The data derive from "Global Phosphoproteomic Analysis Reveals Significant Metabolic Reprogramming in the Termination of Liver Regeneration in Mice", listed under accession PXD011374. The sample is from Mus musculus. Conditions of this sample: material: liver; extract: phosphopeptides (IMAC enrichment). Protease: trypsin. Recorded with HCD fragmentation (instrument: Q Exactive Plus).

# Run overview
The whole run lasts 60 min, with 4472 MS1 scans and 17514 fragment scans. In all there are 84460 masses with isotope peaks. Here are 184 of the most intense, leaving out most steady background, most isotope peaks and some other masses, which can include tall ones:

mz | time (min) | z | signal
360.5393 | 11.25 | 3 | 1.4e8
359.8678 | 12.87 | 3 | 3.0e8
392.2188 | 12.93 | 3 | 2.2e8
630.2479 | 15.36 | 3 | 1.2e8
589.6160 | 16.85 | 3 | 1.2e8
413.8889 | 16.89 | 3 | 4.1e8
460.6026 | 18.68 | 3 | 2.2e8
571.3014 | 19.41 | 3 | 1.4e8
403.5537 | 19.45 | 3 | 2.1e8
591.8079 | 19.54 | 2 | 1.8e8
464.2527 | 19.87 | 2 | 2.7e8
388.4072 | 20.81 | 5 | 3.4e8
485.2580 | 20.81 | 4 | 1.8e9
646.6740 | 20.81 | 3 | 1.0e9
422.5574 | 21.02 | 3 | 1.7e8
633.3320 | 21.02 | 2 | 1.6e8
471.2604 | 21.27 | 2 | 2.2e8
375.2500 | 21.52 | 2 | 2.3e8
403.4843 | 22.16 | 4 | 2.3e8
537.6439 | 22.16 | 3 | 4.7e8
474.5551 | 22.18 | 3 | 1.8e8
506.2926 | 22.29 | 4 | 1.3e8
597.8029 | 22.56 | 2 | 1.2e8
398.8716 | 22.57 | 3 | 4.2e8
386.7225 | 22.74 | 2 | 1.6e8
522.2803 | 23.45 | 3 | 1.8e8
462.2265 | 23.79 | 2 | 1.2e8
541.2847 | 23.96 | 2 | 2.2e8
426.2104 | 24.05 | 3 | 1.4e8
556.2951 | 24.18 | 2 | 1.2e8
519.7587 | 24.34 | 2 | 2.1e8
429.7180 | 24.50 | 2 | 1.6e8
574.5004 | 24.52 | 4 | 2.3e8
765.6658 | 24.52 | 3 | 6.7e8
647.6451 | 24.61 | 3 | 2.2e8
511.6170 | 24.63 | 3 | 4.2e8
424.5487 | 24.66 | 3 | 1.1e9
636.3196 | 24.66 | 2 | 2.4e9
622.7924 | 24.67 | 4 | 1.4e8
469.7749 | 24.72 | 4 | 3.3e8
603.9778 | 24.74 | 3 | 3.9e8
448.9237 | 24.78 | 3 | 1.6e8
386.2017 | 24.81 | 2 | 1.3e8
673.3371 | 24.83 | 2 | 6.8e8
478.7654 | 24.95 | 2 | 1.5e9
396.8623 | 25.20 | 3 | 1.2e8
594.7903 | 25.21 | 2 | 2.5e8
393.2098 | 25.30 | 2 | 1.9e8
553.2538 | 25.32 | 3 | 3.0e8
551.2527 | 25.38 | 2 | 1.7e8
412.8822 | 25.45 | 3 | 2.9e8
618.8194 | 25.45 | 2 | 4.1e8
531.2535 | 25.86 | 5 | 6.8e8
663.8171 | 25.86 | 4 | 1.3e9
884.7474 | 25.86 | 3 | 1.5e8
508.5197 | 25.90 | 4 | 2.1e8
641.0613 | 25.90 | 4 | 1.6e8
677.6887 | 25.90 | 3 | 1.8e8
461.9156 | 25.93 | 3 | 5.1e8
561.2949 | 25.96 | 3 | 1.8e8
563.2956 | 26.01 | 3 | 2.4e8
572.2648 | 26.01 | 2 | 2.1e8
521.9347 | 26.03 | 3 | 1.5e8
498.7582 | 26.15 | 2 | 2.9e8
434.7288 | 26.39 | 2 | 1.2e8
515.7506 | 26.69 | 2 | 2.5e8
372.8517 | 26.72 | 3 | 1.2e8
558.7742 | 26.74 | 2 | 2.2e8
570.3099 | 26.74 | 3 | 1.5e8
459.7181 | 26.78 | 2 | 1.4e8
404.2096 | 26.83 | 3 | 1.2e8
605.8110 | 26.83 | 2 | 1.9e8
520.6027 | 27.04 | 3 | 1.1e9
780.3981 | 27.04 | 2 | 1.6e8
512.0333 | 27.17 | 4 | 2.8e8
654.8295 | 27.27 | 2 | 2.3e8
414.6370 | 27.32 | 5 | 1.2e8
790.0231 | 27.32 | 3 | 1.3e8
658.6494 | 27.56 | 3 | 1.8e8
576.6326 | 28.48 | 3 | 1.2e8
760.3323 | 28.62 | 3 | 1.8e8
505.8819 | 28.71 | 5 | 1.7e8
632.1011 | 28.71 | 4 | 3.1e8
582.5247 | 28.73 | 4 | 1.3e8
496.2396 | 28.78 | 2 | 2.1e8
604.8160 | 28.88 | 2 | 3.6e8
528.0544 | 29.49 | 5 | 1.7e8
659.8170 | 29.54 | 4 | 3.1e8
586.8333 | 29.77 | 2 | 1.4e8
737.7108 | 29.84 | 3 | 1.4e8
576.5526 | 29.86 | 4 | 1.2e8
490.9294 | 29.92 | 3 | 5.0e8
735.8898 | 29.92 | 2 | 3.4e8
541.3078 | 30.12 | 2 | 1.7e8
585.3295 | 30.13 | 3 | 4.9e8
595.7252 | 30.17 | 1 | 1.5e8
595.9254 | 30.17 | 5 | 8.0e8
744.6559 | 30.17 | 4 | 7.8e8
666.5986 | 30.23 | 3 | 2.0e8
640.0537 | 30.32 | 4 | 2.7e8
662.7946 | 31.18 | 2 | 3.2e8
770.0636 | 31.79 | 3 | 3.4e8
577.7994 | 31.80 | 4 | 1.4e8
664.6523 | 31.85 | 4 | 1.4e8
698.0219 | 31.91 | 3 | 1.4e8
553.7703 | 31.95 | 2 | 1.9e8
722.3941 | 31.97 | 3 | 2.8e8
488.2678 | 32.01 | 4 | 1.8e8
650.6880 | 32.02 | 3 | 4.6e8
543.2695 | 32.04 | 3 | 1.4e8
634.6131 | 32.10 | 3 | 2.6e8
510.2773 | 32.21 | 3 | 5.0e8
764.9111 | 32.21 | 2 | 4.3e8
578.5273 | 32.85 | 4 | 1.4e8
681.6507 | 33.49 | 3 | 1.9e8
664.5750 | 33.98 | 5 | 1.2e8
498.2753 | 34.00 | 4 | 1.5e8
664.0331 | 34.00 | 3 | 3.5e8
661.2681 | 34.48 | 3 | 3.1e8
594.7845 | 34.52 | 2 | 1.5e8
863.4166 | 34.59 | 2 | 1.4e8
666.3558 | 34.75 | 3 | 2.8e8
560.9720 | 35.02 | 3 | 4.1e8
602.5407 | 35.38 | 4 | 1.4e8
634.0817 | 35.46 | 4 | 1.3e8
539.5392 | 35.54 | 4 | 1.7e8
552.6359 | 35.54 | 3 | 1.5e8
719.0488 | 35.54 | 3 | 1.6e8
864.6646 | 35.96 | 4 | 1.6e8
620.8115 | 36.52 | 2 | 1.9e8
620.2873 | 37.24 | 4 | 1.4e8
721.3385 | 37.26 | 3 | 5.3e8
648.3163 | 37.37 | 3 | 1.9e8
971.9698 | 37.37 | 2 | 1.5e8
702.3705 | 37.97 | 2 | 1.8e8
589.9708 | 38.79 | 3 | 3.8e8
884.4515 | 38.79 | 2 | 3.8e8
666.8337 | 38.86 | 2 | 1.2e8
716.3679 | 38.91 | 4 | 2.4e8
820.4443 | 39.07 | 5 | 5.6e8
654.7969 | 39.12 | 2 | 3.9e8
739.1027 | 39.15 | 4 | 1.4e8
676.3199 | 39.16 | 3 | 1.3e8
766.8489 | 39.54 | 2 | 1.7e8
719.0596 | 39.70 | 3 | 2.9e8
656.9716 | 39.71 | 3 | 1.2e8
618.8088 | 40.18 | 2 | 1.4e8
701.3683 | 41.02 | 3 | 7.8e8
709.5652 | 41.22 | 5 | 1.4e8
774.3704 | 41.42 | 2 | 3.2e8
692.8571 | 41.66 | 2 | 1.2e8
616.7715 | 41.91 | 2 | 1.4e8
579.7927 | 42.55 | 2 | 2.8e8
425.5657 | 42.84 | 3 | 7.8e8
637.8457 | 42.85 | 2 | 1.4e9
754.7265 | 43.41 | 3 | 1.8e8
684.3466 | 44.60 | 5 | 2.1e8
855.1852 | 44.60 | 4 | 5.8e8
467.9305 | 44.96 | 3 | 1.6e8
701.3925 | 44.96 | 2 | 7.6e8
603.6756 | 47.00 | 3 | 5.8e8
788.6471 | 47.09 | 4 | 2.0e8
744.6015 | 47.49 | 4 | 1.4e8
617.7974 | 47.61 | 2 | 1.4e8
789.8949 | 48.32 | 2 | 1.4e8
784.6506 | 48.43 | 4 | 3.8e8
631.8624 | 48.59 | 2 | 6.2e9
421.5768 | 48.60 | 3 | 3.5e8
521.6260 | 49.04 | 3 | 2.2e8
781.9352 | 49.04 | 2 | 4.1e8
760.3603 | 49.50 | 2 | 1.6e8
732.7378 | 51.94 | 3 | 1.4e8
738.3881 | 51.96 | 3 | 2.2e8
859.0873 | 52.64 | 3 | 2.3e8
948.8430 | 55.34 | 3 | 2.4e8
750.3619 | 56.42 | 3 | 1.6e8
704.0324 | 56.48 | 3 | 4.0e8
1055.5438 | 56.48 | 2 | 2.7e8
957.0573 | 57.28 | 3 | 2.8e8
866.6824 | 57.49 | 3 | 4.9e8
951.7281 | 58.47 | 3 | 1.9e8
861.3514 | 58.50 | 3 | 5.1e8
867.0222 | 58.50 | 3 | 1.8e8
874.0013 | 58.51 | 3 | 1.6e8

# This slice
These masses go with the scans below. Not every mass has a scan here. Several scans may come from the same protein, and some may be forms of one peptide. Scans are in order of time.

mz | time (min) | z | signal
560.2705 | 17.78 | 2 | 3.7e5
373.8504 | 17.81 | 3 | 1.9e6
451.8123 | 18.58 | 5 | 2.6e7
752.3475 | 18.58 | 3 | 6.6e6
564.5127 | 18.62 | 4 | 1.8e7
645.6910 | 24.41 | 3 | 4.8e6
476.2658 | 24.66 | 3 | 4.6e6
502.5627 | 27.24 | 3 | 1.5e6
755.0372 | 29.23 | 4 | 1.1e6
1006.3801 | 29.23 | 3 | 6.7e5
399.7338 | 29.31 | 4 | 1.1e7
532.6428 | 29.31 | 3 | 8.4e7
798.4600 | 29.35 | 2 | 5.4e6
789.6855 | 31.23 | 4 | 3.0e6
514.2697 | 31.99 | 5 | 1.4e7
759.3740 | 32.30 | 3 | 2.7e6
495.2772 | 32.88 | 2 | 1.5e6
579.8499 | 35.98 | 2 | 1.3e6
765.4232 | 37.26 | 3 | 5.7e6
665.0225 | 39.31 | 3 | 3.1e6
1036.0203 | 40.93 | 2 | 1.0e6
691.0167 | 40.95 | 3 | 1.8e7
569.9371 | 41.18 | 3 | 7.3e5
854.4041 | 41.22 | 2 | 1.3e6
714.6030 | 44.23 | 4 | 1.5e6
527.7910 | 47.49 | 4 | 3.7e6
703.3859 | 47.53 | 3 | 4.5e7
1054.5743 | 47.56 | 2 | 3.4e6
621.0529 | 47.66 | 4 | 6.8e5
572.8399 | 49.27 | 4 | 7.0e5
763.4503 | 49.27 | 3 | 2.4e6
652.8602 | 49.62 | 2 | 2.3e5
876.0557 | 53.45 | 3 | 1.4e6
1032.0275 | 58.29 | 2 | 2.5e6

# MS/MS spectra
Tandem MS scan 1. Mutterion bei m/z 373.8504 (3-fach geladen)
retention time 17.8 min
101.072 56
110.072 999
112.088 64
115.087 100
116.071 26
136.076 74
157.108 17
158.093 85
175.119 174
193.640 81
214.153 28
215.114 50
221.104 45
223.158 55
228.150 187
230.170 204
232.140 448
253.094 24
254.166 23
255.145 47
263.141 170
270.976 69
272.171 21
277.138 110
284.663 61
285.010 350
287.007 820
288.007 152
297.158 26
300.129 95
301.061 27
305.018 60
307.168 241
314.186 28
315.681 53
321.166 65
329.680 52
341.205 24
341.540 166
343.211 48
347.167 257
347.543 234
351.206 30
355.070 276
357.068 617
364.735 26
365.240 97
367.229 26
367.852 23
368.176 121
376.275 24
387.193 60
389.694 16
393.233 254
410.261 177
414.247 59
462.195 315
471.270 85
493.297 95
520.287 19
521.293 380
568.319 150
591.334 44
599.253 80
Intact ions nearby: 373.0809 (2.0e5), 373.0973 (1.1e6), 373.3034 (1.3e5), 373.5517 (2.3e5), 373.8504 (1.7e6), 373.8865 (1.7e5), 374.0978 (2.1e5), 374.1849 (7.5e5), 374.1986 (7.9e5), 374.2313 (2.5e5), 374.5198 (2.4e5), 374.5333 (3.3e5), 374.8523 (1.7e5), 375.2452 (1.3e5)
Match: [TMT6plex]-YQHDDGR - 99%
Source protein: Glia maturation factor beta (Gmfb, Q9CQI3)
Explained peaks: 101.072 Q immonium; 110.072 H immonium; 112.088 R-NH3 immonium; 136.076 Y immonium; 157.108 y1-H2O; 158.093 y1-NH3; 175.119 y1; 215.114 y2-NH3; 230.170 tag ion; 232.140 y2; 253.094 internal-HD; 300.129 y5 2+; 321.166 b3-NH3 2+; 329.680 b3 2+; 347.167 y3; 365.240 a1; 368.176 precursor-NH3 3+; 387.193 b4 2+; 393.233 b1; 462.195 y4; 493.297 a2; 521.293 b2; 599.253 y5

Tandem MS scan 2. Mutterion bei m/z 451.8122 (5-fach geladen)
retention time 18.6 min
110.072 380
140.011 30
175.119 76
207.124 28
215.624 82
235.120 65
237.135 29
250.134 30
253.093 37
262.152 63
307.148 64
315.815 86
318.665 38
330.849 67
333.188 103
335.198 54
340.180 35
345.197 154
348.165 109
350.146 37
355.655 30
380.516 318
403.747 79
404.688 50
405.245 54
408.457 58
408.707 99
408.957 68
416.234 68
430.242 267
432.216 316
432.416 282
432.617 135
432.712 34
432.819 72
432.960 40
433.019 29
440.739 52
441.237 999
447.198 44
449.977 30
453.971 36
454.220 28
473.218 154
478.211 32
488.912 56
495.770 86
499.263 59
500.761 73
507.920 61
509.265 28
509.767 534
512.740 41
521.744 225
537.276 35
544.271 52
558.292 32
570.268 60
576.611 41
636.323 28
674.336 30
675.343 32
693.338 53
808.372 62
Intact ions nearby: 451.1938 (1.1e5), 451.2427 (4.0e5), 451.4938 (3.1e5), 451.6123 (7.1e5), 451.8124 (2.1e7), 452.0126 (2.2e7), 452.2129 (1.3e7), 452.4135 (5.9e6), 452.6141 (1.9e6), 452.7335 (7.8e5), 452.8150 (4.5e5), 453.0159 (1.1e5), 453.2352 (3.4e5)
Match: [TMT6plex]-DAPRPDHPPHDGHS[Phospho]PASR - 99%
Source protein: pre-mRNA 3' end processing protein WDR33 (Wdr33, Q8K4P0)
Explained peaks: 110.072 H immonium; 175.119 y1; 207.124 internal-HP-CO; 215.624 y4 2+; 235.120 internal-HP; 250.134 y5-H3PO4 2+; 253.093 internal-DH; 262.152 y2; 318.665 y6-H3PO4 2+; 333.188 y3; 335.198 b4 2+; 340.180 b7 3+; 345.197 b1; 350.146 internal-PDH; 404.688 y8-H3PO4 2+; 416.234 b2; 430.242 y4; 432.216 precursor-H3PO4 5+; 432.416 precursor-H3PO4 5+ isotope; 432.617 precursor-H3PO4 5+ 2nd isotope; 432.819 precursor-H3PO4 5+ 3rd isotope; 441.237 b6 2+; 447.198 internal-PDHP; 473.218 y9-H3PO4 2+; 488.912 b11 3+; 499.263 y5-H3PO4; 500.761 b7-H2O 2+; 507.920 b12 3+; 509.767 b7 2+; 521.744 y10-H3PO4 2+; 558.292 b8 2+; 570.268 y11-H3PO4 2+; 636.323 y6-H3PO4; 675.343 b10 2+; 693.338 y7-H3PO4; 808.372 y8-H3PO4

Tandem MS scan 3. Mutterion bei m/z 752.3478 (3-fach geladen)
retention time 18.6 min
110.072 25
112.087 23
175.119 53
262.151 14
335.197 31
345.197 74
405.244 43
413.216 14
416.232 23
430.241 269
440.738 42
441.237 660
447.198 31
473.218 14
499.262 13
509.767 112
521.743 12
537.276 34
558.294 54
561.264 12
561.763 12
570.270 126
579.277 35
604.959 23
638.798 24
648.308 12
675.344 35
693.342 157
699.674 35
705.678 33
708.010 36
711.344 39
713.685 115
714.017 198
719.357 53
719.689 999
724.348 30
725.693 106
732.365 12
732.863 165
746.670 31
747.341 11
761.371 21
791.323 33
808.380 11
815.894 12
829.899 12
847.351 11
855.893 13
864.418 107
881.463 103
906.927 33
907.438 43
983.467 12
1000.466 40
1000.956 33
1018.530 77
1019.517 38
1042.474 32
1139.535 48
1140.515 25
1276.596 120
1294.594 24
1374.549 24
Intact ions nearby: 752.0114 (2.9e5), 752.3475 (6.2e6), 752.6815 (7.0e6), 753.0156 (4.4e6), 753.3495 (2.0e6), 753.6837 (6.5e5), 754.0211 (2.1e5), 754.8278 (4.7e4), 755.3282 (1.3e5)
The same neutral mass as scan 2, in a different charge state and at about the same time. The peaks in common include scan 2's b4 2+, b6 2+, b7 2+, b8 2+, b10 2+, y1, y2 and y4.
Match: [TMT6plex]-DAPRPDHPPHDGHS[Phospho]PASR - 99%
Source protein: pre-mRNA 3' end processing protein WDR33 (Wdr33, Q8K4P0)
Explained peaks: 110.072 H immonium; 112.087 R-NH3 immonium; 175.119 y1; 262.151 y2; 335.197 b4 2+; 345.197 b1; 413.216 y4-NH3; 416.232 b2; 430.241 y4; 441.237 b6 2+; 447.198 internal-PDHP; 473.218 y9-H3PO4 2+; 499.262 y5-H3PO4; 509.767 b7 2+; 521.743 y10-H3PO4 2+; 558.294 b8 2+; 570.270 y11-H3PO4 2+; 638.798 y12-H3PO4 2+; 675.344 b10 2+; 693.342 y7-H3PO4; 719.689 precursor-H3PO4 3+; 724.348 b11-NH3 2+; 732.863 b11 2+; 746.670 precursor-NH3 3+; 761.371 b12 2+; 791.323 y7; 808.380 y8-H3PO4; 829.899 b13 2+; 864.418 b14-H3PO4 2+; 881.463 b6; 906.927 y17-H3PO4 2+; 1018.530 b7; 1042.474 y10-H3PO4; 1139.535 y11-H3PO4; 1276.596 y12-H3PO4; 1374.549 y12

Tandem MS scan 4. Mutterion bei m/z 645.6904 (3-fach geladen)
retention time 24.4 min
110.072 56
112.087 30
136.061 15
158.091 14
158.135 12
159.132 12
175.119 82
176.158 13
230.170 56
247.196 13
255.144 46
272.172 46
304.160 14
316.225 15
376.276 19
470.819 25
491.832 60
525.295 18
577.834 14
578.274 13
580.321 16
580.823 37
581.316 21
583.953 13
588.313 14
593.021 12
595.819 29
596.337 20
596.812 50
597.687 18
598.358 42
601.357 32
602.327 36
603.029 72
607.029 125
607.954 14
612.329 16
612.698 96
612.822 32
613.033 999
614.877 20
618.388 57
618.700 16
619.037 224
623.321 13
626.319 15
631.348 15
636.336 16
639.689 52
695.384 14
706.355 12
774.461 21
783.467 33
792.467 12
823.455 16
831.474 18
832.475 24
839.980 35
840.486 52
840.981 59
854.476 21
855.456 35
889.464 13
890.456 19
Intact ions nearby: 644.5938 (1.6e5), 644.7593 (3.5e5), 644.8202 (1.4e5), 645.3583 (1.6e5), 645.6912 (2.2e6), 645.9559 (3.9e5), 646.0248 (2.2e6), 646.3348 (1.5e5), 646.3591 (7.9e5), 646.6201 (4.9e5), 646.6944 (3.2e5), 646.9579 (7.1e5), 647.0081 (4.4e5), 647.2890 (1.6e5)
Match: [TMT6plex]-K[TMT6plex]APARPSS[Phospho]ASATPR - 60%; alternatively [TMT6plex]-K[TMT6plex]APARPS[Phospho]SASATPR - 30%
Same sequence; the site is what is uncertain.
Source protein: Microtubule-associated protein 1S (Map1s, Q8C052)
Explained peaks, taking the likeliest candidate: 112.087 R-NH3 immonium; 158.091 y1-NH3; 175.119 y1; 230.170 tag ion; 255.144 y2-NH3; 272.172 y2; 491.832 b5 2+; 602.327 y6; 613.033 precursor-H3PO4 3+; 618.388 b8-H3PO4 2+; 639.689 precursor-H2O 3+; 783.467 b12-H3PO4 2+; 823.455 b12-H2O 2+

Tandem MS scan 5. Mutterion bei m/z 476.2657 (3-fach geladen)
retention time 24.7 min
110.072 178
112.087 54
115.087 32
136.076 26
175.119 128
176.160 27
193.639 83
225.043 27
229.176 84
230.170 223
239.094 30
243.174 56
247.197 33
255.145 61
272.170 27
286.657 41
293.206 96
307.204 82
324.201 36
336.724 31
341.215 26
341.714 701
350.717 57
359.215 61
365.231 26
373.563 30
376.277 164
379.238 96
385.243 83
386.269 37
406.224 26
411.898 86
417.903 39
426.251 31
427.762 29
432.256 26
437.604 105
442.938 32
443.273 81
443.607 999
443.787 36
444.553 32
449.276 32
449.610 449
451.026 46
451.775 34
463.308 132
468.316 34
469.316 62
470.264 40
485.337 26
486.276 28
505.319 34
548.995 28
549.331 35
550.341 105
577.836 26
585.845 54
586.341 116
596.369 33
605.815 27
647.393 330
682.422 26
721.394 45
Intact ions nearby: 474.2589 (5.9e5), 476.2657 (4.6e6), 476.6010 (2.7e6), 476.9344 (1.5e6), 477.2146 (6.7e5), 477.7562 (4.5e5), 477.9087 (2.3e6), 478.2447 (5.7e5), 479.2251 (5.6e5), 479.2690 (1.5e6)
Match: [TMT6plex]-RVQS[Phospho]PSSK[TMT6plex] - 99%
Source protein: Mitoguardin 2 (Miga2, Q8BK03)
Explained peaks: 112.087 R-NH3 immonium; 193.639 b1 2+; 230.170 tag ion; 243.174 b2 2+; 307.204 b3 2+; 324.201 y4 2+; 341.714 b4-H3PO4 2+; 376.277 y1; 386.269 b1; 443.607 precursor-H3PO4 3+; 463.308 y2; 468.316 b2-NH3; 470.264 precursor-H2O 3+; 485.337 b2; 550.341 y3; 596.369 b3-NH3; 647.393 y4; 682.422 b4-H3PO4

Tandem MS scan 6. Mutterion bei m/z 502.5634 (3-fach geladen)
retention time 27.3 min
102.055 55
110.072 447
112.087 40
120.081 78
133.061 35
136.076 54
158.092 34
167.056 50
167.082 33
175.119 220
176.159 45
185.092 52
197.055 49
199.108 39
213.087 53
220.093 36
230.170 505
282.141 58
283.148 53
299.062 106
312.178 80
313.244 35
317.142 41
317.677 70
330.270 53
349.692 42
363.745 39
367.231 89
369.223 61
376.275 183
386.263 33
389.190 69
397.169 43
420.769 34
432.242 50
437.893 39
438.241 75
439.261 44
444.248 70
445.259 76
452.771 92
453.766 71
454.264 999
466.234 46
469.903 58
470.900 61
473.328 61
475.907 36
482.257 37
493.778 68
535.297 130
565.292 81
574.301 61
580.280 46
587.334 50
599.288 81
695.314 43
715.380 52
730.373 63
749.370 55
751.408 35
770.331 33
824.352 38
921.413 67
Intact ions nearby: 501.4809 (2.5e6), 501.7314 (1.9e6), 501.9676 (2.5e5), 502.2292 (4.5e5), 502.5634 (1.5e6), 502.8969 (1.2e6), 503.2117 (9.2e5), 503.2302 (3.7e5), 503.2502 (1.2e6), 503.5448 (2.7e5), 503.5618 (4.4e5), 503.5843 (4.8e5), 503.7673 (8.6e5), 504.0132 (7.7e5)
Match: [TMT6plex]-S[Phospho]PFEHSAEHR - 95%
Source protein: Chromodomain-helicase-DNA-binding protein 1 (Chd1, P40201)
Explained peaks: 102.055 E immonium; 110.072 H immonium; 112.087 R-NH3 immonium; 120.081 F immonium; 158.092 y1-NH3; 175.119 y1; 230.170 tag ion; 312.178 y2; 397.169 b1; 469.903 precursor-H3PO4 3+; 599.288 y5; 770.331 b4

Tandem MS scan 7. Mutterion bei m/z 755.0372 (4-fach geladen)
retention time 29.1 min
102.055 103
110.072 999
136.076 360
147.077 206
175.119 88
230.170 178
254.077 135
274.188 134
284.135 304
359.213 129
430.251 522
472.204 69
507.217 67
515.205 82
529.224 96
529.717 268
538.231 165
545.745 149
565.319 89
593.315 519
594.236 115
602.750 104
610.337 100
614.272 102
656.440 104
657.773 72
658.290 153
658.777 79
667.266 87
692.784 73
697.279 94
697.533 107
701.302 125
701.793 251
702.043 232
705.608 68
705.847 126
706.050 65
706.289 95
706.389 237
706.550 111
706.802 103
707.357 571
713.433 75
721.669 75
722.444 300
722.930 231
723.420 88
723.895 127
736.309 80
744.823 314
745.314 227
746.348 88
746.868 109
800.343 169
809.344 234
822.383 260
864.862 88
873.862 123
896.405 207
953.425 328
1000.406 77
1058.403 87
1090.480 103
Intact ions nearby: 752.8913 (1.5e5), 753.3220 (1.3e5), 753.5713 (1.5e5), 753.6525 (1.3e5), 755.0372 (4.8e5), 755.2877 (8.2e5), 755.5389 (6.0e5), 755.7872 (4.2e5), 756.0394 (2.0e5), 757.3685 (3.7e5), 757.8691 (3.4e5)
Match: [TMT6plex]-EAYNDS[Phospho]S[Phospho]DEESSSHHGPGVQC[Carbamidomethyl]AHQ - 95%
Source protein: DnaJ homolog subfamily A member 2 (Dnaja2, Q9QYJ0)
Explained peaks: 102.055 E immonium; 110.072 H immonium; 136.076 Y immonium; 147.077 y1; 230.170 tag ion; 284.135 y2; 359.213 b1; 430.251 b2; 515.205 y4; 545.745 y10 2+; 565.319 a3; 593.315 b3; 614.272 y11 2+; 701.302 y13 2+; 707.357 b4; 736.309 y14-NH3 2+; 744.823 y14 2+; 800.343 y15-H2O 2+; 809.344 y15 2+; 822.383 b5; 864.862 y16-H2O 2+; 873.862 y16 2+; 896.405 y8; 953.425 y9; 1058.403 b7-H3PO4; 1090.480 y10

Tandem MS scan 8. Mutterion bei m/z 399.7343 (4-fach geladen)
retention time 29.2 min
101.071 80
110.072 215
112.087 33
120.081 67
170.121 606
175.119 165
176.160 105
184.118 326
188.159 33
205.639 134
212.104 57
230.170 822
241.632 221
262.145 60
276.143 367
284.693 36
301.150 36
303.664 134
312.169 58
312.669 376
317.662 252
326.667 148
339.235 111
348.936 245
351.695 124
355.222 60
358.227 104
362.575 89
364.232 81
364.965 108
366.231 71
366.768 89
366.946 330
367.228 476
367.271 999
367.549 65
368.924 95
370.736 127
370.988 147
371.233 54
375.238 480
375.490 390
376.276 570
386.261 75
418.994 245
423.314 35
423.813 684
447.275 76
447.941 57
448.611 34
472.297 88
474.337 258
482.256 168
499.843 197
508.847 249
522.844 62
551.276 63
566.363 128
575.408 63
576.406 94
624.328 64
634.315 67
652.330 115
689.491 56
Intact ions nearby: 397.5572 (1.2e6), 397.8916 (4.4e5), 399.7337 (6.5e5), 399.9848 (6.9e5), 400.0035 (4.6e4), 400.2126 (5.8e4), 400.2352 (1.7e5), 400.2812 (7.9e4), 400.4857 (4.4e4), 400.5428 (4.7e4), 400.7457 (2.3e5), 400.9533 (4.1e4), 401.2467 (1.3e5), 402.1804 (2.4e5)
Match: [TMT6plex]-HDS[Phospho]TLK[TMT6plex]K[TMT6plex] - 99%
Source protein: Monocarboxylate transporter 2 (Slc16a7, O70451)
Explained peaks: 110.072 H immonium; 184.118 b1 2+; 230.170 tag ion; 241.632 b2 2+; 276.143 b3-H3PO4 2+; 326.667 b4-H3PO4 2+; 339.235 a1; 367.228 b1; 367.271 y2 2+; 375.238 precursor-H3PO4 4+; 375.490 precursor-H3PO4 4+ isotope; 376.276 y1; 423.813 y3 2+; 474.337 y4 2+; 482.256 b2; 508.847 y5-H3PO4 2+; 551.276 b3-H3PO4; 566.363 y6-H3PO4 2+; 652.330 b4-H3PO4

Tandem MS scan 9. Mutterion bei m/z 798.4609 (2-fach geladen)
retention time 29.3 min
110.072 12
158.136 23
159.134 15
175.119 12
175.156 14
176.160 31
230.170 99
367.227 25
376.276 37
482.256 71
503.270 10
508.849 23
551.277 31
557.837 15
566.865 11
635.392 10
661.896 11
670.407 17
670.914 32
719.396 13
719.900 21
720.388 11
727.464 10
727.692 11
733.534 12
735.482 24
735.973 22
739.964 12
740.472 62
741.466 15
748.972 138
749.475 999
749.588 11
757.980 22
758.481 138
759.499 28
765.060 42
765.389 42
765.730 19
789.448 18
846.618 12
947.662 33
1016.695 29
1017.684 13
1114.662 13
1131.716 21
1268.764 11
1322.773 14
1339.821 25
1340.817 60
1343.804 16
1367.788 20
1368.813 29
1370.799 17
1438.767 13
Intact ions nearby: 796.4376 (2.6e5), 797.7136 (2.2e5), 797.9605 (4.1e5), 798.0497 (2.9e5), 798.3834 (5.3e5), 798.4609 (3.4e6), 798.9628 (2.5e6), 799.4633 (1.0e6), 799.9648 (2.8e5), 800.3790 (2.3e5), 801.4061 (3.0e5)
Same neutral mass as scan 8, in a different charge state and at about the same time. Shared peaks include that scan's b1, b2 and y1.
Match: [TMT6plex]-HDS[Phospho]TLK[TMT6plex]K[TMT6plex] - 98%
Source protein: Monocarboxylate transporter 2 (Slc16a7, O70451)
Explained peaks: 110.072 H immonium; 230.170 tag ion; 367.227 b1; 376.276 y1; 482.256 b2; 508.849 y5-H3PO4 2+; 551.277 b3-H3PO4; 557.837 y5 2+; 733.534 y2; 749.475 precursor-H3PO4 2+; 789.448 precursor-H2O 2+; 846.618 y3; 947.662 y4; 1016.695 y5-H3PO4; 1114.662 y5; 1131.716 y6-H3PO4

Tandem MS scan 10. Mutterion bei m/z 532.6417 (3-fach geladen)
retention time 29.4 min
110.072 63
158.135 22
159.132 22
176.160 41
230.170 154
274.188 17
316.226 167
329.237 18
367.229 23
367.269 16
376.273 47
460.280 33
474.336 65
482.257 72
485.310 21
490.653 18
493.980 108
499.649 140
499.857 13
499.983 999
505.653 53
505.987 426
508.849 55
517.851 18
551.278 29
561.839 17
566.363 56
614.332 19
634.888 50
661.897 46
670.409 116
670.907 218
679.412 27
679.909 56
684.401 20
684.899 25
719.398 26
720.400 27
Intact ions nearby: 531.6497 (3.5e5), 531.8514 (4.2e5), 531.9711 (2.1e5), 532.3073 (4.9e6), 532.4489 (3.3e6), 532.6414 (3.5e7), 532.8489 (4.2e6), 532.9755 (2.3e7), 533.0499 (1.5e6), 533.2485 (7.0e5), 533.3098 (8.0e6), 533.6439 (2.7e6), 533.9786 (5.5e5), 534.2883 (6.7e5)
The same neutral mass as scan 9, in a different charge state and at about the same time. Shared peaks include scan 9's b1, b2 and y1.
Match: [TMT6plex]-HDS[Phospho]TLK[TMT6plex]K[TMT6plex] - 95%; alternatively [TMT6plex]-HDST[Phospho]LK[TMT6plex]K[TMT6plex] - 5%
Same sequence; the site is what is uncertain.
Source protein: Monocarboxylate transporter 2 (Slc16a7, O70451)
Explained peaks, taking the likeliest candidate: 110.072 H immonium; 230.170 tag ion; 367.229 b1; 367.269 y2 2+; 376.273 y1; 474.336 y4 2+; 482.257 b2; 499.983 precursor-H3PO4 3+; 508.849 y5-H3PO4 2+; 551.278 b3-H3PO4; 561.839 b6-H3PO4 2+; 566.363 y6-H3PO4 2+

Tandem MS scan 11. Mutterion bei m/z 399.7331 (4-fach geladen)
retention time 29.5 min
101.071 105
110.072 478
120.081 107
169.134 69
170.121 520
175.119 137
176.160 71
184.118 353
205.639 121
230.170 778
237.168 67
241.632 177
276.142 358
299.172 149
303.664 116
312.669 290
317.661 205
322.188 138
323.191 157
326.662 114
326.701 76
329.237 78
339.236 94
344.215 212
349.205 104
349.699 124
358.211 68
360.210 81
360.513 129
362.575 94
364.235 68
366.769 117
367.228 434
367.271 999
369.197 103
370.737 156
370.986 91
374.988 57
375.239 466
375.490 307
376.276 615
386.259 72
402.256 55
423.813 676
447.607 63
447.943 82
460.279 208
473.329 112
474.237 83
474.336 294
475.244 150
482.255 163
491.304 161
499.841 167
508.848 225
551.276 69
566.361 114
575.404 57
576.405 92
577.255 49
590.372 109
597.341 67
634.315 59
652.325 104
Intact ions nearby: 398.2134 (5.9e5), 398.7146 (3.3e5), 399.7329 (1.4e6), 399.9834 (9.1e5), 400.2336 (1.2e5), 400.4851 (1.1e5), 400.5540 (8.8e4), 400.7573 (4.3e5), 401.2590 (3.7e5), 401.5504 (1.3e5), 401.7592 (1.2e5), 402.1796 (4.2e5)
Same neutral mass as scan 10, at another charge and at about the same time. The peaks in common include that scan's b1, b2, y1, y2 2+ and y4 2+.
Match: [TMT6plex]-HDS[Phospho]TLK[TMT6plex]K[TMT6plex] - 95%
Source protein: Monocarboxylate transporter 2 (Slc16a7, O70451)
Explained peaks: 110.072 H immonium; 184.118 b1 2+; 230.170 tag ion; 241.632 b2 2+; 276.142 b3-H3PO4 2+; 339.236 a1; 367.228 b1; 367.271 y2 2+; 375.239 precursor-H3PO4 4+; 375.490 precursor-H3PO4 4+ isotope; 376.276 y1; 423.813 y3 2+; 474.336 y4 2+; 482.255 b2; 508.848 y5-H3PO4 2+; 551.276 b3-H3PO4; 566.361 y6-H3PO4 2+; 652.325 b4-H3PO4

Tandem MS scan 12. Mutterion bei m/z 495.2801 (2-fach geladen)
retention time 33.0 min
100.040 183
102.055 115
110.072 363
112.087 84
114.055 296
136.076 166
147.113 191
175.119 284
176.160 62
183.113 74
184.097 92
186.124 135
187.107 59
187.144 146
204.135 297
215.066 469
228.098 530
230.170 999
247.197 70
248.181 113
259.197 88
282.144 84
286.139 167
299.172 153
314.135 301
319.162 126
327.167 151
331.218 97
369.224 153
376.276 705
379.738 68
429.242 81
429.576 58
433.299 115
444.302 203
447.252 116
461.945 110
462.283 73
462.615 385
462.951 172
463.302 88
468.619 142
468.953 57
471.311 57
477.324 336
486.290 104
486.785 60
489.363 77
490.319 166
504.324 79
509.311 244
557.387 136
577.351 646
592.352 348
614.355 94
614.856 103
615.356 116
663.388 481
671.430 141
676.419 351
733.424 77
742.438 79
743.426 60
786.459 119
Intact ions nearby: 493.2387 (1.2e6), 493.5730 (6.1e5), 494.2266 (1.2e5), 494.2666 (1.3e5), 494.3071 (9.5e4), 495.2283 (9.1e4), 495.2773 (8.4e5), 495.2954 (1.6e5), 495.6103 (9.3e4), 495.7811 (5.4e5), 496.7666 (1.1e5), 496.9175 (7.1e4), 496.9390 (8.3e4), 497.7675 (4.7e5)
Match: [Acetyl]-ANVADTK[TMT6plex] - 80%
Source protein: DnaJ homolog subfamily A member 2 (Dnaja2, Q9QYJ0), if the peptide is right
Explained peaks: 114.055 b1; 228.098 b2; 230.170 tag ion; 286.139 internal-VAD; 299.172 a3; 327.167 b3; 376.276 y1; 477.324 y2; 592.352 y3; 663.388 y4

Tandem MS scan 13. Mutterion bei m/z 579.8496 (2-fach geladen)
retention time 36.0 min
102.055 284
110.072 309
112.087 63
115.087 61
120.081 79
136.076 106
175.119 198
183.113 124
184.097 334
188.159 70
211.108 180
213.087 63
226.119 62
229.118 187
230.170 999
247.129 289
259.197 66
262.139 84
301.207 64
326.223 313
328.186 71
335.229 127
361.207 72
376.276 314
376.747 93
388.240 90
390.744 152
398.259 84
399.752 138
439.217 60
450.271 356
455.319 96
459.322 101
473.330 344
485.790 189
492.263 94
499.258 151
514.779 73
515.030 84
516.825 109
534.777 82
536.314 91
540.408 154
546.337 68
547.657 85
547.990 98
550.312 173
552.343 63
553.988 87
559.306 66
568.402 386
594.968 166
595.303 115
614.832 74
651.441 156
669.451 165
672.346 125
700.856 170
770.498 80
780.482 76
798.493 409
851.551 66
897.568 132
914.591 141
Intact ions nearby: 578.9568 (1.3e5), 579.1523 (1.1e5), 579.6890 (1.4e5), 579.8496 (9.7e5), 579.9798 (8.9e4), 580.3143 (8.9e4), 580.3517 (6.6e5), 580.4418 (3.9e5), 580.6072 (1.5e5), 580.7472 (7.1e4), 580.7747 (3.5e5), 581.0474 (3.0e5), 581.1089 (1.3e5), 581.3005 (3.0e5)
Match: unknown

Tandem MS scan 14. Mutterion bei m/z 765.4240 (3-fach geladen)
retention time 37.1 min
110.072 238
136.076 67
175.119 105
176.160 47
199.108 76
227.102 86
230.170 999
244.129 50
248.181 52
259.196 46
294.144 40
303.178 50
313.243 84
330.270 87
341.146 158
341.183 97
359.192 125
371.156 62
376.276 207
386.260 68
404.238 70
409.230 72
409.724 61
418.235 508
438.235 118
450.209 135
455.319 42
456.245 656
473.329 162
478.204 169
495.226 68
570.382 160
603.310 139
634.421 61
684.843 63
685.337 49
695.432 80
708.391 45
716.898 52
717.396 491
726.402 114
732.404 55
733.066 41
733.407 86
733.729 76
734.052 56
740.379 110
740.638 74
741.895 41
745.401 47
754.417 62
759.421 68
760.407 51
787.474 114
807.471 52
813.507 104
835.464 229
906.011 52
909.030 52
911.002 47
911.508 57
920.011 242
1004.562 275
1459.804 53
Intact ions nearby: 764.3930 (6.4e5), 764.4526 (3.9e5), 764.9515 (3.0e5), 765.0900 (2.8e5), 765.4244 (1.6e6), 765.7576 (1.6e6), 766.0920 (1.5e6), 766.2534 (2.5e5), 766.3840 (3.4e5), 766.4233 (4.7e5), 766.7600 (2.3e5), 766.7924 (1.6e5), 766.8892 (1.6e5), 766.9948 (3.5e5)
Match: none found

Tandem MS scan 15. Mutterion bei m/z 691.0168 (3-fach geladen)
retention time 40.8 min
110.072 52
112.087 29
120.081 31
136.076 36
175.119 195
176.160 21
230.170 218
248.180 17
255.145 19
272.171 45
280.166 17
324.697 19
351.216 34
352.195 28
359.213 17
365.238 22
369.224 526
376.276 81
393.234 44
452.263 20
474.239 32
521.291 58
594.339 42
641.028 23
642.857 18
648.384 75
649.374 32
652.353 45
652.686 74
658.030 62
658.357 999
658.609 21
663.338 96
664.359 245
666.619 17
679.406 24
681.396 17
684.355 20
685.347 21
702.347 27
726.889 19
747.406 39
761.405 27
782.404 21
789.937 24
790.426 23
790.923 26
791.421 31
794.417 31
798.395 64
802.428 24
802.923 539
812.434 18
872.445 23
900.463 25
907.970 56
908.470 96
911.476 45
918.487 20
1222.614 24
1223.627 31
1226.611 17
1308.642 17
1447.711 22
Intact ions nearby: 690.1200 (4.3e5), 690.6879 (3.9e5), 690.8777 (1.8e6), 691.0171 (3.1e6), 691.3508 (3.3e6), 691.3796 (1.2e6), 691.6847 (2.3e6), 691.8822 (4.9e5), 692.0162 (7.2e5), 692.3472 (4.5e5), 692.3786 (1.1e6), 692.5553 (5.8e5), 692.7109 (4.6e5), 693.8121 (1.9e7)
Match: [TMT6plex]-YQYGGLNSGRPVT[Phospho]PPR - 99%
Source protein: Serine/threonine-protein phosphatase PP1-beta catalytic subunit (Ppp1cb, P62141)
Explained peaks: 112.087 R-NH3 immonium; 136.076 Y immonium; 175.119 y1; 230.170 tag ion; 255.145 y2-NH3; 272.171 y2; 324.697 y6-H3PO4 2+; 351.216 y3-H2O; 352.195 y3-NH3; 365.238 a1; 369.224 y3; 393.234 b1; 452.263 y4-H3PO4; 521.291 b2; 648.384 y6-H3PO4; 658.357 precursor-H3PO4 3+; 663.338 b10 2+; 684.355 b3; 685.347 precursor-NH3 3+; 726.889 y14-H3PO4 2+; 761.405 b12 2+; 790.923 y15-H3PO4 2+; 791.421 y15-H3PO4 2+ isotope; 798.395 b5; 802.923 b13-H3PO4 2+; 911.476 b6; 1308.642 b10-NH3

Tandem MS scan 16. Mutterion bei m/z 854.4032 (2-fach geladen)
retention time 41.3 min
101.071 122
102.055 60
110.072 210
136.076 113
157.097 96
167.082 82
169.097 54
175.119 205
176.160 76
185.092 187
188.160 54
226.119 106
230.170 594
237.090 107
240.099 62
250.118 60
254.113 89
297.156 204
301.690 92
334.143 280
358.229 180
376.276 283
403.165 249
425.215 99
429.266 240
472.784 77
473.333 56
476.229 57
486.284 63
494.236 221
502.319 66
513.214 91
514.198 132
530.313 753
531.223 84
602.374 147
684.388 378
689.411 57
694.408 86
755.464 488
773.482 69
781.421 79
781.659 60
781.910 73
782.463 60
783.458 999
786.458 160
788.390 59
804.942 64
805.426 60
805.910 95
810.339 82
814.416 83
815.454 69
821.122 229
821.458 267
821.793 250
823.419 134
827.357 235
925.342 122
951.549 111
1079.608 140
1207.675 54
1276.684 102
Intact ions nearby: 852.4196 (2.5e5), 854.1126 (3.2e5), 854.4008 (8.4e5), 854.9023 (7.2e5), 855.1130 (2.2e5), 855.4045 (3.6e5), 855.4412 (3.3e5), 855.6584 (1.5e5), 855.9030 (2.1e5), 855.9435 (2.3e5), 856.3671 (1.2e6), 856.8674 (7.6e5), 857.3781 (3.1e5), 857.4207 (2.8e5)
Match: [TMT6plex]-QATPGVPAQQS[Phospho]PSM - 99%
Source protein: Lysine-specific histone demethylase 1A (Kdm1a, Q6ZQ88)
Explained peaks: 101.071 Q immonium; 157.097 internal-GV; 167.082 internal-PS-H2O; 169.097 internal-PA; 185.092 internal-PS; 230.170 tag ion; 237.090 y2; 297.156 internal-PAQ; 334.143 y3; 358.229 b1; 403.165 y4-H3PO4; 425.215 internal-PAQQ; 429.266 b2; 502.319 a3; 530.313 b3; 531.223 y5-H3PO4; 684.388 b5; 755.464 a6; 783.458 b6; 925.342 y8; 951.549 b8; 1079.608 b9; 1207.675 b10; 1276.684 b11-H3PO4

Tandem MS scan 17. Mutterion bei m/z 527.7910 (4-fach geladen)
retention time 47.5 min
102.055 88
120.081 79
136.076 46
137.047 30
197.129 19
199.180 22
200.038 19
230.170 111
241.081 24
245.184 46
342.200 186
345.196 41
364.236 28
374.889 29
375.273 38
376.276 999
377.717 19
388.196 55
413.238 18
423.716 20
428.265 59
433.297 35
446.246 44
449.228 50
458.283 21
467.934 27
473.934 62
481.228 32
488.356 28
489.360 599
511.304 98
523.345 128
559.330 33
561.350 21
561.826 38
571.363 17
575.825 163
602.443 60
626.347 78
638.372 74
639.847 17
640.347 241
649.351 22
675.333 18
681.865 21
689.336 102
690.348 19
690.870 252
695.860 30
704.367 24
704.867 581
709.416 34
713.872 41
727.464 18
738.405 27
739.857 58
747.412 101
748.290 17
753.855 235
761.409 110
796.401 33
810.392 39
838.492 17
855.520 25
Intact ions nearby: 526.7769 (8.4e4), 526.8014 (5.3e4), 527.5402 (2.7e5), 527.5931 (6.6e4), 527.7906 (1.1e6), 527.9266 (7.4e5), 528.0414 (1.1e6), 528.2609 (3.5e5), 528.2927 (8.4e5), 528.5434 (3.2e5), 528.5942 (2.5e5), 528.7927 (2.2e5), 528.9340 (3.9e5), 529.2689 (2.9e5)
Match: [TMT6plex]-DIIRQPS[Phospho]EEEIIK[TMT6plex] - 99%
Source protein: Astrocytic phosphoprotein PEA-15 (Pea15, Q62048)
Explained peaks: 102.055 E immonium; 230.170 tag ion; 245.184 y2 2+; 345.196 b1; 364.236 b4 2+; 376.276 y1; 428.265 b5 2+; 458.283 b2; 489.360 y2; 511.304 b7-H3PO4 2+; 571.363 b3; 575.825 b8-H3PO4 2+; 602.443 y3; 640.347 b9-H3PO4 2+; 689.336 b9 2+; 704.867 b10-H3PO4 2+; 727.464 b4; 753.855 b10 2+; 761.409 b11-H3PO4 2+; 810.392 b11 2+; 838.492 b5-NH3; 855.520 b5

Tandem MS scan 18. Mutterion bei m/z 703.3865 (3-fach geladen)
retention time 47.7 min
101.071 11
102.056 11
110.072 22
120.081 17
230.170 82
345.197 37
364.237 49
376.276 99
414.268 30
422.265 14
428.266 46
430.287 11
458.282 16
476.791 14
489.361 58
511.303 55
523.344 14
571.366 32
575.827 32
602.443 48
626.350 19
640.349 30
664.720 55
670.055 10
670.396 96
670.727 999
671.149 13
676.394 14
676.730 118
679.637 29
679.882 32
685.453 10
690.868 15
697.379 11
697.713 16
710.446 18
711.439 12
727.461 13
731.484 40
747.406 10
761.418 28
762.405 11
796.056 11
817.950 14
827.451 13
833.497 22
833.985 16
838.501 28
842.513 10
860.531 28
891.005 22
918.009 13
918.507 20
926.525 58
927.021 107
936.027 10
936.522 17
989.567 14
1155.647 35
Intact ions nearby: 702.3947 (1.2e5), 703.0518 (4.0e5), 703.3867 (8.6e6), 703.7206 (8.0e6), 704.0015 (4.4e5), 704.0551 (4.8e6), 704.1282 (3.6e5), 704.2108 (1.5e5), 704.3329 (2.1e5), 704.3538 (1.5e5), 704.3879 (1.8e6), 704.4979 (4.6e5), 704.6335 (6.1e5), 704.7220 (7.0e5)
The same neutral mass as scan 17, in a different charge state and at about the same time. Recurring here: scan 17's b2, b3, b4, b4 2+, b5 2+, y1, y2 and y3.
Match: [TMT6plex]-DIIRQPS[Phospho]EEEIIK[TMT6plex] - 99%
Source protein: Astrocytic phosphoprotein PEA-15 (Pea15, Q62048)
Explained peaks: 101.071 Q immonium; 102.056 E immonium; 230.170 tag ion; 345.197 b1; 364.237 b4 2+; 376.276 y1; 428.266 b5 2+; 430.287 a2; 458.282 b2; 476.791 b6 2+; 489.361 y2; 511.303 b7-H3PO4 2+; 571.366 b3; 575.827 b8-H3PO4 2+; 602.443 y3; 640.349 b9-H3PO4 2+; 670.727 precursor-H3PO4 3+; 697.379 precursor-H2O 3+; 697.713 precursor-NH3 3+; 710.446 b4-NH3; 727.461 b4; 731.484 y4; 761.418 b11-H3PO4 2+; 817.950 b12-H3PO4 2+; 833.497 y12-H3PO4 2+; 838.501 b5-NH3; 842.513 y5-H2O; 860.531 y5; 989.567 y6; 1155.647 y8-H3PO4

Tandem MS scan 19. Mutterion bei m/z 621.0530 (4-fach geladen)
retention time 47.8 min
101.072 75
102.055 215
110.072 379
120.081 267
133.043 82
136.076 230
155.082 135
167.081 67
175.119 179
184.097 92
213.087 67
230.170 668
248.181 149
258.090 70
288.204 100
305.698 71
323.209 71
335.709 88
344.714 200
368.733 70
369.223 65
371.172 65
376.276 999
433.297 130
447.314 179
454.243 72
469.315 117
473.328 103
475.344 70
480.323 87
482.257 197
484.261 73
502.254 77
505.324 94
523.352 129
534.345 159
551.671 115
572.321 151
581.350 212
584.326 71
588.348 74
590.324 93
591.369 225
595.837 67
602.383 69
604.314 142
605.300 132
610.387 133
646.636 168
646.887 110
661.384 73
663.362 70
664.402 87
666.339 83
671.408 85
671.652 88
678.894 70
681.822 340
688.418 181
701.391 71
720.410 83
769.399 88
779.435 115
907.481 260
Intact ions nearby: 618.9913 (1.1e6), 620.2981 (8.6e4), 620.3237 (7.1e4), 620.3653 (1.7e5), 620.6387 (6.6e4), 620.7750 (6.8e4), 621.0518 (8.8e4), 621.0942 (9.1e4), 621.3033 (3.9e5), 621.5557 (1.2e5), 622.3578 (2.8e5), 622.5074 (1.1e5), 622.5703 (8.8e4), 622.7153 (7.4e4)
Match: [TMT6plex]-HDPSLQPWS[Phospho]ASYDPGSAK[TMT6plex] - 50%; alternatively [TMT6plex]-HDPSLQPWSAS[Phospho]YDPGSAK[TMT6plex] - 40%; alternatively [TMT6plex]-HDPSLQPWSASY[Phospho]DPGSAK[TMT6plex] - 10%
Same sequence; the site is what is uncertain.
Source protein: Carbonic anhydrase 3 (Ca3, P16015)
Explained peaks, taking the likeliest candidate: 101.072 Q immonium; 110.072 H immonium; 136.076 Y immonium; 230.170 tag ion; 335.709 y5-H2O 2+; 344.714 y5 2+; 376.276 y1; 447.314 y2; 454.243 b6 2+; 482.257 b2; 534.345 y3; 591.369 y4; 666.339 b4; 688.418 y5; 779.435 b5; 907.481 b6

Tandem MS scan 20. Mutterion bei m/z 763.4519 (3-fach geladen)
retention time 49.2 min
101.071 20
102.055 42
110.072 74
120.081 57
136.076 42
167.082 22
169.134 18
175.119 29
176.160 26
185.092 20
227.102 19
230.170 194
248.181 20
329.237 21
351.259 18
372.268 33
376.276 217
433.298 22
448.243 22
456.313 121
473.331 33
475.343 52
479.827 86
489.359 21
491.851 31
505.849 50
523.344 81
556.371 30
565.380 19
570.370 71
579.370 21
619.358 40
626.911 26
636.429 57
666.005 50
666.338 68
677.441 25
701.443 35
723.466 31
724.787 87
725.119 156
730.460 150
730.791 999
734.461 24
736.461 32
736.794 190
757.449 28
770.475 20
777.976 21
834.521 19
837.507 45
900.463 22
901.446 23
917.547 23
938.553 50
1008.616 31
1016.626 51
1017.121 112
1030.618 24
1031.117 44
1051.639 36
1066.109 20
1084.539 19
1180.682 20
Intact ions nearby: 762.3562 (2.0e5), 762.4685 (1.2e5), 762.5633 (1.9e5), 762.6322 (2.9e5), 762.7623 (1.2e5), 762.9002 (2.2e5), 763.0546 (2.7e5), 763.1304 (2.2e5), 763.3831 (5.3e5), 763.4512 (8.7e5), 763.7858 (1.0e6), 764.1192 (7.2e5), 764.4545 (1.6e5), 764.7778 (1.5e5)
Match: [TMT6plex]-K[TMT6plex]RVS[Phospho]VELTNSLFK[TMT6plex] - 99%
Source protein: Junction plakoglobin (Jup, Q02257)
Explained peaks: 102.055 E immonium; 120.081 F immonium; 230.170 tag ion; 372.268 b2 2+; 376.276 y1; 456.313 b4-H3PO4 2+; 505.849 b5-H3PO4 2+; 523.344 y2; 570.370 b6-H3PO4 2+; 619.358 b6 2+; 626.911 b7-H3PO4 2+; 636.429 y3; 677.441 b8-H3PO4 2+; 723.466 y4; 730.791 precursor-H3PO4 3+; 734.461 b9-H3PO4 2+; 757.449 precursor-H2O 3+; 777.976 b10-H3PO4 2+; 834.521 b11-H3PO4 2+; 837.507 y5; 938.553 y6; 1051.639 y7; 1180.682 y8

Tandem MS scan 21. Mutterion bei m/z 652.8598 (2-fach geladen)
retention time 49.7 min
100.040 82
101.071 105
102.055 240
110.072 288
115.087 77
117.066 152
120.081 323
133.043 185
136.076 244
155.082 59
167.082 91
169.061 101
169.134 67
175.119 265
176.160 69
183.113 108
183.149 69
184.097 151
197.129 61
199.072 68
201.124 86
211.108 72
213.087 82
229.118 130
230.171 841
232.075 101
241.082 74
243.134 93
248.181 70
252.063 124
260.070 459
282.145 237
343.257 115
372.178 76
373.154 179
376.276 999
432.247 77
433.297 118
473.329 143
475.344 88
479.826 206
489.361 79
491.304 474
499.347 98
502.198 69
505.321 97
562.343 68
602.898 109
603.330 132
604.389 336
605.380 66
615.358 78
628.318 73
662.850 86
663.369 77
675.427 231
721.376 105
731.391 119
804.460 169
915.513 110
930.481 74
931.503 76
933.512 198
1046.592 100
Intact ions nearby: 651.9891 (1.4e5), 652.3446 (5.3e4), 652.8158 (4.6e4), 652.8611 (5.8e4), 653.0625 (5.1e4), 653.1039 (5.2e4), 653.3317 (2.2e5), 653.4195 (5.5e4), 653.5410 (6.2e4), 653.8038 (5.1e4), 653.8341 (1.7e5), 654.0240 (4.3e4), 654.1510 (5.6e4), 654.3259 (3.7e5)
Match: unknown

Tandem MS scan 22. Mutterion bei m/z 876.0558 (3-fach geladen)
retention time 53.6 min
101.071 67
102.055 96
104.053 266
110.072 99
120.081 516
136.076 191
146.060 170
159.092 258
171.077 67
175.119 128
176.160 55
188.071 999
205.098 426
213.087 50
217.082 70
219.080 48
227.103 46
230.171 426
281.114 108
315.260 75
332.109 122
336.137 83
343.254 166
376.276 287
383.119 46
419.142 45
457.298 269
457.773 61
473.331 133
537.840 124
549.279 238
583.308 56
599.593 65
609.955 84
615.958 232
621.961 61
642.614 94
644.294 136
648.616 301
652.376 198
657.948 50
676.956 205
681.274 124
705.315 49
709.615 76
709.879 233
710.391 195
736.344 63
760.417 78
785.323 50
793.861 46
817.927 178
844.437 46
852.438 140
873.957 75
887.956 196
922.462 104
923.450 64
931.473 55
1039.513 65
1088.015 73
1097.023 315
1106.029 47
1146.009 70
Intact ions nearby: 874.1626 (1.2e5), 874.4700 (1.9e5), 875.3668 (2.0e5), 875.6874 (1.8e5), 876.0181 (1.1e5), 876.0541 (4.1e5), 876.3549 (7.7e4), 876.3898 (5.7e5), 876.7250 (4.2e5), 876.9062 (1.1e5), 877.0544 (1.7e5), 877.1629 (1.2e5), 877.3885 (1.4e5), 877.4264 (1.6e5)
Match: [TMT6plex]-LNPYK[TMT6plex]NDDTDS[Phospho]ASTDDMW - 95%
Source protein: Protein phosphatase 1A (Ppm1a, P49443)
Explained peaks: 104.053 M immonium; 136.076 Y immonium; 159.092 W immonium; 205.098 y1; 230.171 tag ion; 315.260 a1; 332.109 internal-DDT; 336.137 y2; 343.254 b1; 419.142 internal-STDD; 457.298 b2; 537.840 b5 2+; 652.376 b7 2+; 760.417 b9 2+; 817.927 b10 2+; 852.438 b11-H3PO4 2+; 887.956 b12-H3PO4 2+; 931.473 b13-H3PO4 2+; 1039.513 b15-H3PO4 2+; 1097.023 b16-H3PO4 2+; 1146.009 b16 2+

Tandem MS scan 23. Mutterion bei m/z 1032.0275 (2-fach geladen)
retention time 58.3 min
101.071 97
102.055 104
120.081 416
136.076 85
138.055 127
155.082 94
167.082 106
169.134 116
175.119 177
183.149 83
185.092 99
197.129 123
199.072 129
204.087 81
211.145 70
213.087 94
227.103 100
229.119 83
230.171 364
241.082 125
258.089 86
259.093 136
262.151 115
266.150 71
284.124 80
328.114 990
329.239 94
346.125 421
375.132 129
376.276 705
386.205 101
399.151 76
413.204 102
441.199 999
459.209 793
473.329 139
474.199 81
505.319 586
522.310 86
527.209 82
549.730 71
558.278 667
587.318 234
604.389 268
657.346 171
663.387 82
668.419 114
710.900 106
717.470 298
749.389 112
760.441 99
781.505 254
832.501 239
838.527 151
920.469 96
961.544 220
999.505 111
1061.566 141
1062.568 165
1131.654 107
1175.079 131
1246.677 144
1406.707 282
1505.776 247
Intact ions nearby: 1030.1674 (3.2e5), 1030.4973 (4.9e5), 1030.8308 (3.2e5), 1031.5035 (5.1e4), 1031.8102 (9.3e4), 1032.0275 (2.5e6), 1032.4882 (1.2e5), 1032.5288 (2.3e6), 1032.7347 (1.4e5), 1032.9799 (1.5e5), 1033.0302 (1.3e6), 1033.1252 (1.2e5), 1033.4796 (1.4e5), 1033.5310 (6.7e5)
Match: [Acetyl]-SESLVVC[Carbamidomethyl]DVAEDLVEK[TMT6plex] - 99%
Source protein: Glia maturation factor beta (Gmfb, Q9CQI3)
Explained peaks: 102.055 a1; 229.119 internal-DL; 230.171 tag ion; 241.082 b2-H2O; 259.093 b2; 328.114 b3-H2O; 346.125 b3; 375.132 internal-VC[Carbamidomethyl]D; 376.276 y1; 441.199 b4-H2O; 459.209 b4; 505.319 y2; 558.278 b5; 604.389 y3; 657.346 b6; 717.470 y4; 832.501 y5; 961.544 y6; 1131.654 y8; 1246.677 y9; 1406.707 y10; 1505.776 y11

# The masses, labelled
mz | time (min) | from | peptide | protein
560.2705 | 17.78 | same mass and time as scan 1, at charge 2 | [TMT6plex]-YQHDDGR | Gmfb
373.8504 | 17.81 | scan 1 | [TMT6plex]-YQHDDGR | Gmfb
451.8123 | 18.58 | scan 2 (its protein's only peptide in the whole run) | [TMT6plex]-DAPRPDHPPHDGHS[Phospho]PASR | Wdr33 (rests on one peptide)
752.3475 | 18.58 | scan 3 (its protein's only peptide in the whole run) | [TMT6plex]-DAPRPDHPPHDGHS[Phospho]PASR | Wdr33 (rests on one peptide)
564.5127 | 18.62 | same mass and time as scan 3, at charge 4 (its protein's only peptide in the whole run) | [TMT6plex]-DAPRPDHPPHDGHS[Phospho]PASR | Wdr33 (rests on one peptide)
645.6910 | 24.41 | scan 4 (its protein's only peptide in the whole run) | [TMT6plex]-K[TMT6plex]APARPSS[Phospho]ASATPR (site uncertain) | Map1s (rests on one peptide)
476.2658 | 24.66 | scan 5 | [TMT6plex]-RVQS[Phospho]PSSK[TMT6plex] | Miga2
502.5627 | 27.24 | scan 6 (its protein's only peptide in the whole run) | [TMT6plex]-S[Phospho]PFEHSAEHR | Chd1 (rests on one peptide)
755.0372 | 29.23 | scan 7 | [TMT6plex]-EAYNDS[Phospho]S[Phospho]DEESSSHHGPGVQC[Carbamidomethyl]AHQ | Dnaja2
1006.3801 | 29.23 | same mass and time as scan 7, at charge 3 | [TMT6plex]-EAYNDS[Phospho]S[Phospho]DEESSSHHGPGVQC[Carbamidomethyl]AHQ | Dnaja2
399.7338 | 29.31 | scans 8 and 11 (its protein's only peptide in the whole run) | [TMT6plex]-HDS[Phospho]TLK[TMT6plex]K[TMT6plex] | Slc16a7 (rests on one peptide)
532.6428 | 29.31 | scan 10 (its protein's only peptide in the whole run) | [TMT6plex]-HDS[Phospho]TLK[TMT6plex]K[TMT6plex] (site uncertain) | Slc16a7 (rests on one peptide)
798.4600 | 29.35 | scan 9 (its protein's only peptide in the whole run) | [TMT6plex]-HDS[Phospho]TLK[TMT6plex]K[TMT6plex] | Slc16a7 (rests on one peptide)
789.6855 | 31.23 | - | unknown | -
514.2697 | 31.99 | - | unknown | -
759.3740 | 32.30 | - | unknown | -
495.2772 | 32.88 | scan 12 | [Acetyl]-ANVADTK[TMT6plex] (uncertain) | Dnaja2, if the peptide is right
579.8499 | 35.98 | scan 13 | unknown | -
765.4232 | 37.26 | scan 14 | unknown | -
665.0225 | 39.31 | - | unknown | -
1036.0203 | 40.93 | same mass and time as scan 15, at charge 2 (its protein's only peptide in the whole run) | [TMT6plex]-YQYGGLNSGRPVT[Phospho]PPR | Ppp1cb (rests on one peptide)
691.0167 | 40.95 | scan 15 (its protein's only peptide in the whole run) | [TMT6plex]-YQYGGLNSGRPVT[Phospho]PPR | Ppp1cb (rests on one peptide)
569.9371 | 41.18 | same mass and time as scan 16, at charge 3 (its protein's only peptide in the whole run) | [TMT6plex]-QATPGVPAQQS[Phospho]PSM | Kdm1a (rests on one peptide)
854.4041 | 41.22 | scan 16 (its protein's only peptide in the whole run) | [TMT6plex]-QATPGVPAQQS[Phospho]PSM | Kdm1a (rests on one peptide)
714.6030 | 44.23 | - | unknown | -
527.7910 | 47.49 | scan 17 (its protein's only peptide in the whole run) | [TMT6plex]-DIIRQPS[Phospho]EEEIIK[TMT6plex] | Pea15 (rests on one peptide)
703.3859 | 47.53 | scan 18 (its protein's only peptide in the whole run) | [TMT6plex]-DIIRQPS[Phospho]EEEIIK[TMT6plex] | Pea15 (rests on one peptide)
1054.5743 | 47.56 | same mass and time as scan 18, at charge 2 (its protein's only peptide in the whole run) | [TMT6plex]-DIIRQPS[Phospho]EEEIIK[TMT6plex] | Pea15 (rests on one peptide)
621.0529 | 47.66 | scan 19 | [TMT6plex]-HDPSLQPWS[Phospho]ASYDPGSAK[TMT6plex] (site uncertain) | Ca3
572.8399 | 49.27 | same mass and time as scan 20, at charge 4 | [TMT6plex]-K[TMT6plex]RVS[Phospho]VELTNSLFK[TMT6plex] | Jup
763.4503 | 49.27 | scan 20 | [TMT6plex]-K[TMT6plex]RVS[Phospho]VELTNSLFK[TMT6plex] | Jup
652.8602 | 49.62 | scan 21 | unknown | -
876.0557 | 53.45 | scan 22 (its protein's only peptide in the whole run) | [TMT6plex]-LNPYK[TMT6plex]NDDTDS[Phospho]ASTDDMW | Ppm1a (rests on one peptide)
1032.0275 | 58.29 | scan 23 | [Acetyl]-SESLVVC[Carbamidomethyl]DVAEDLVEK[TMT6plex] | Gmfb

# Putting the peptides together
- Scans 1 and 23: 2 peptides of Glia maturation factor beta (Gmfb, Q9CQI3). These scans cover residues 2-17 and 75-81 of its 142 residues.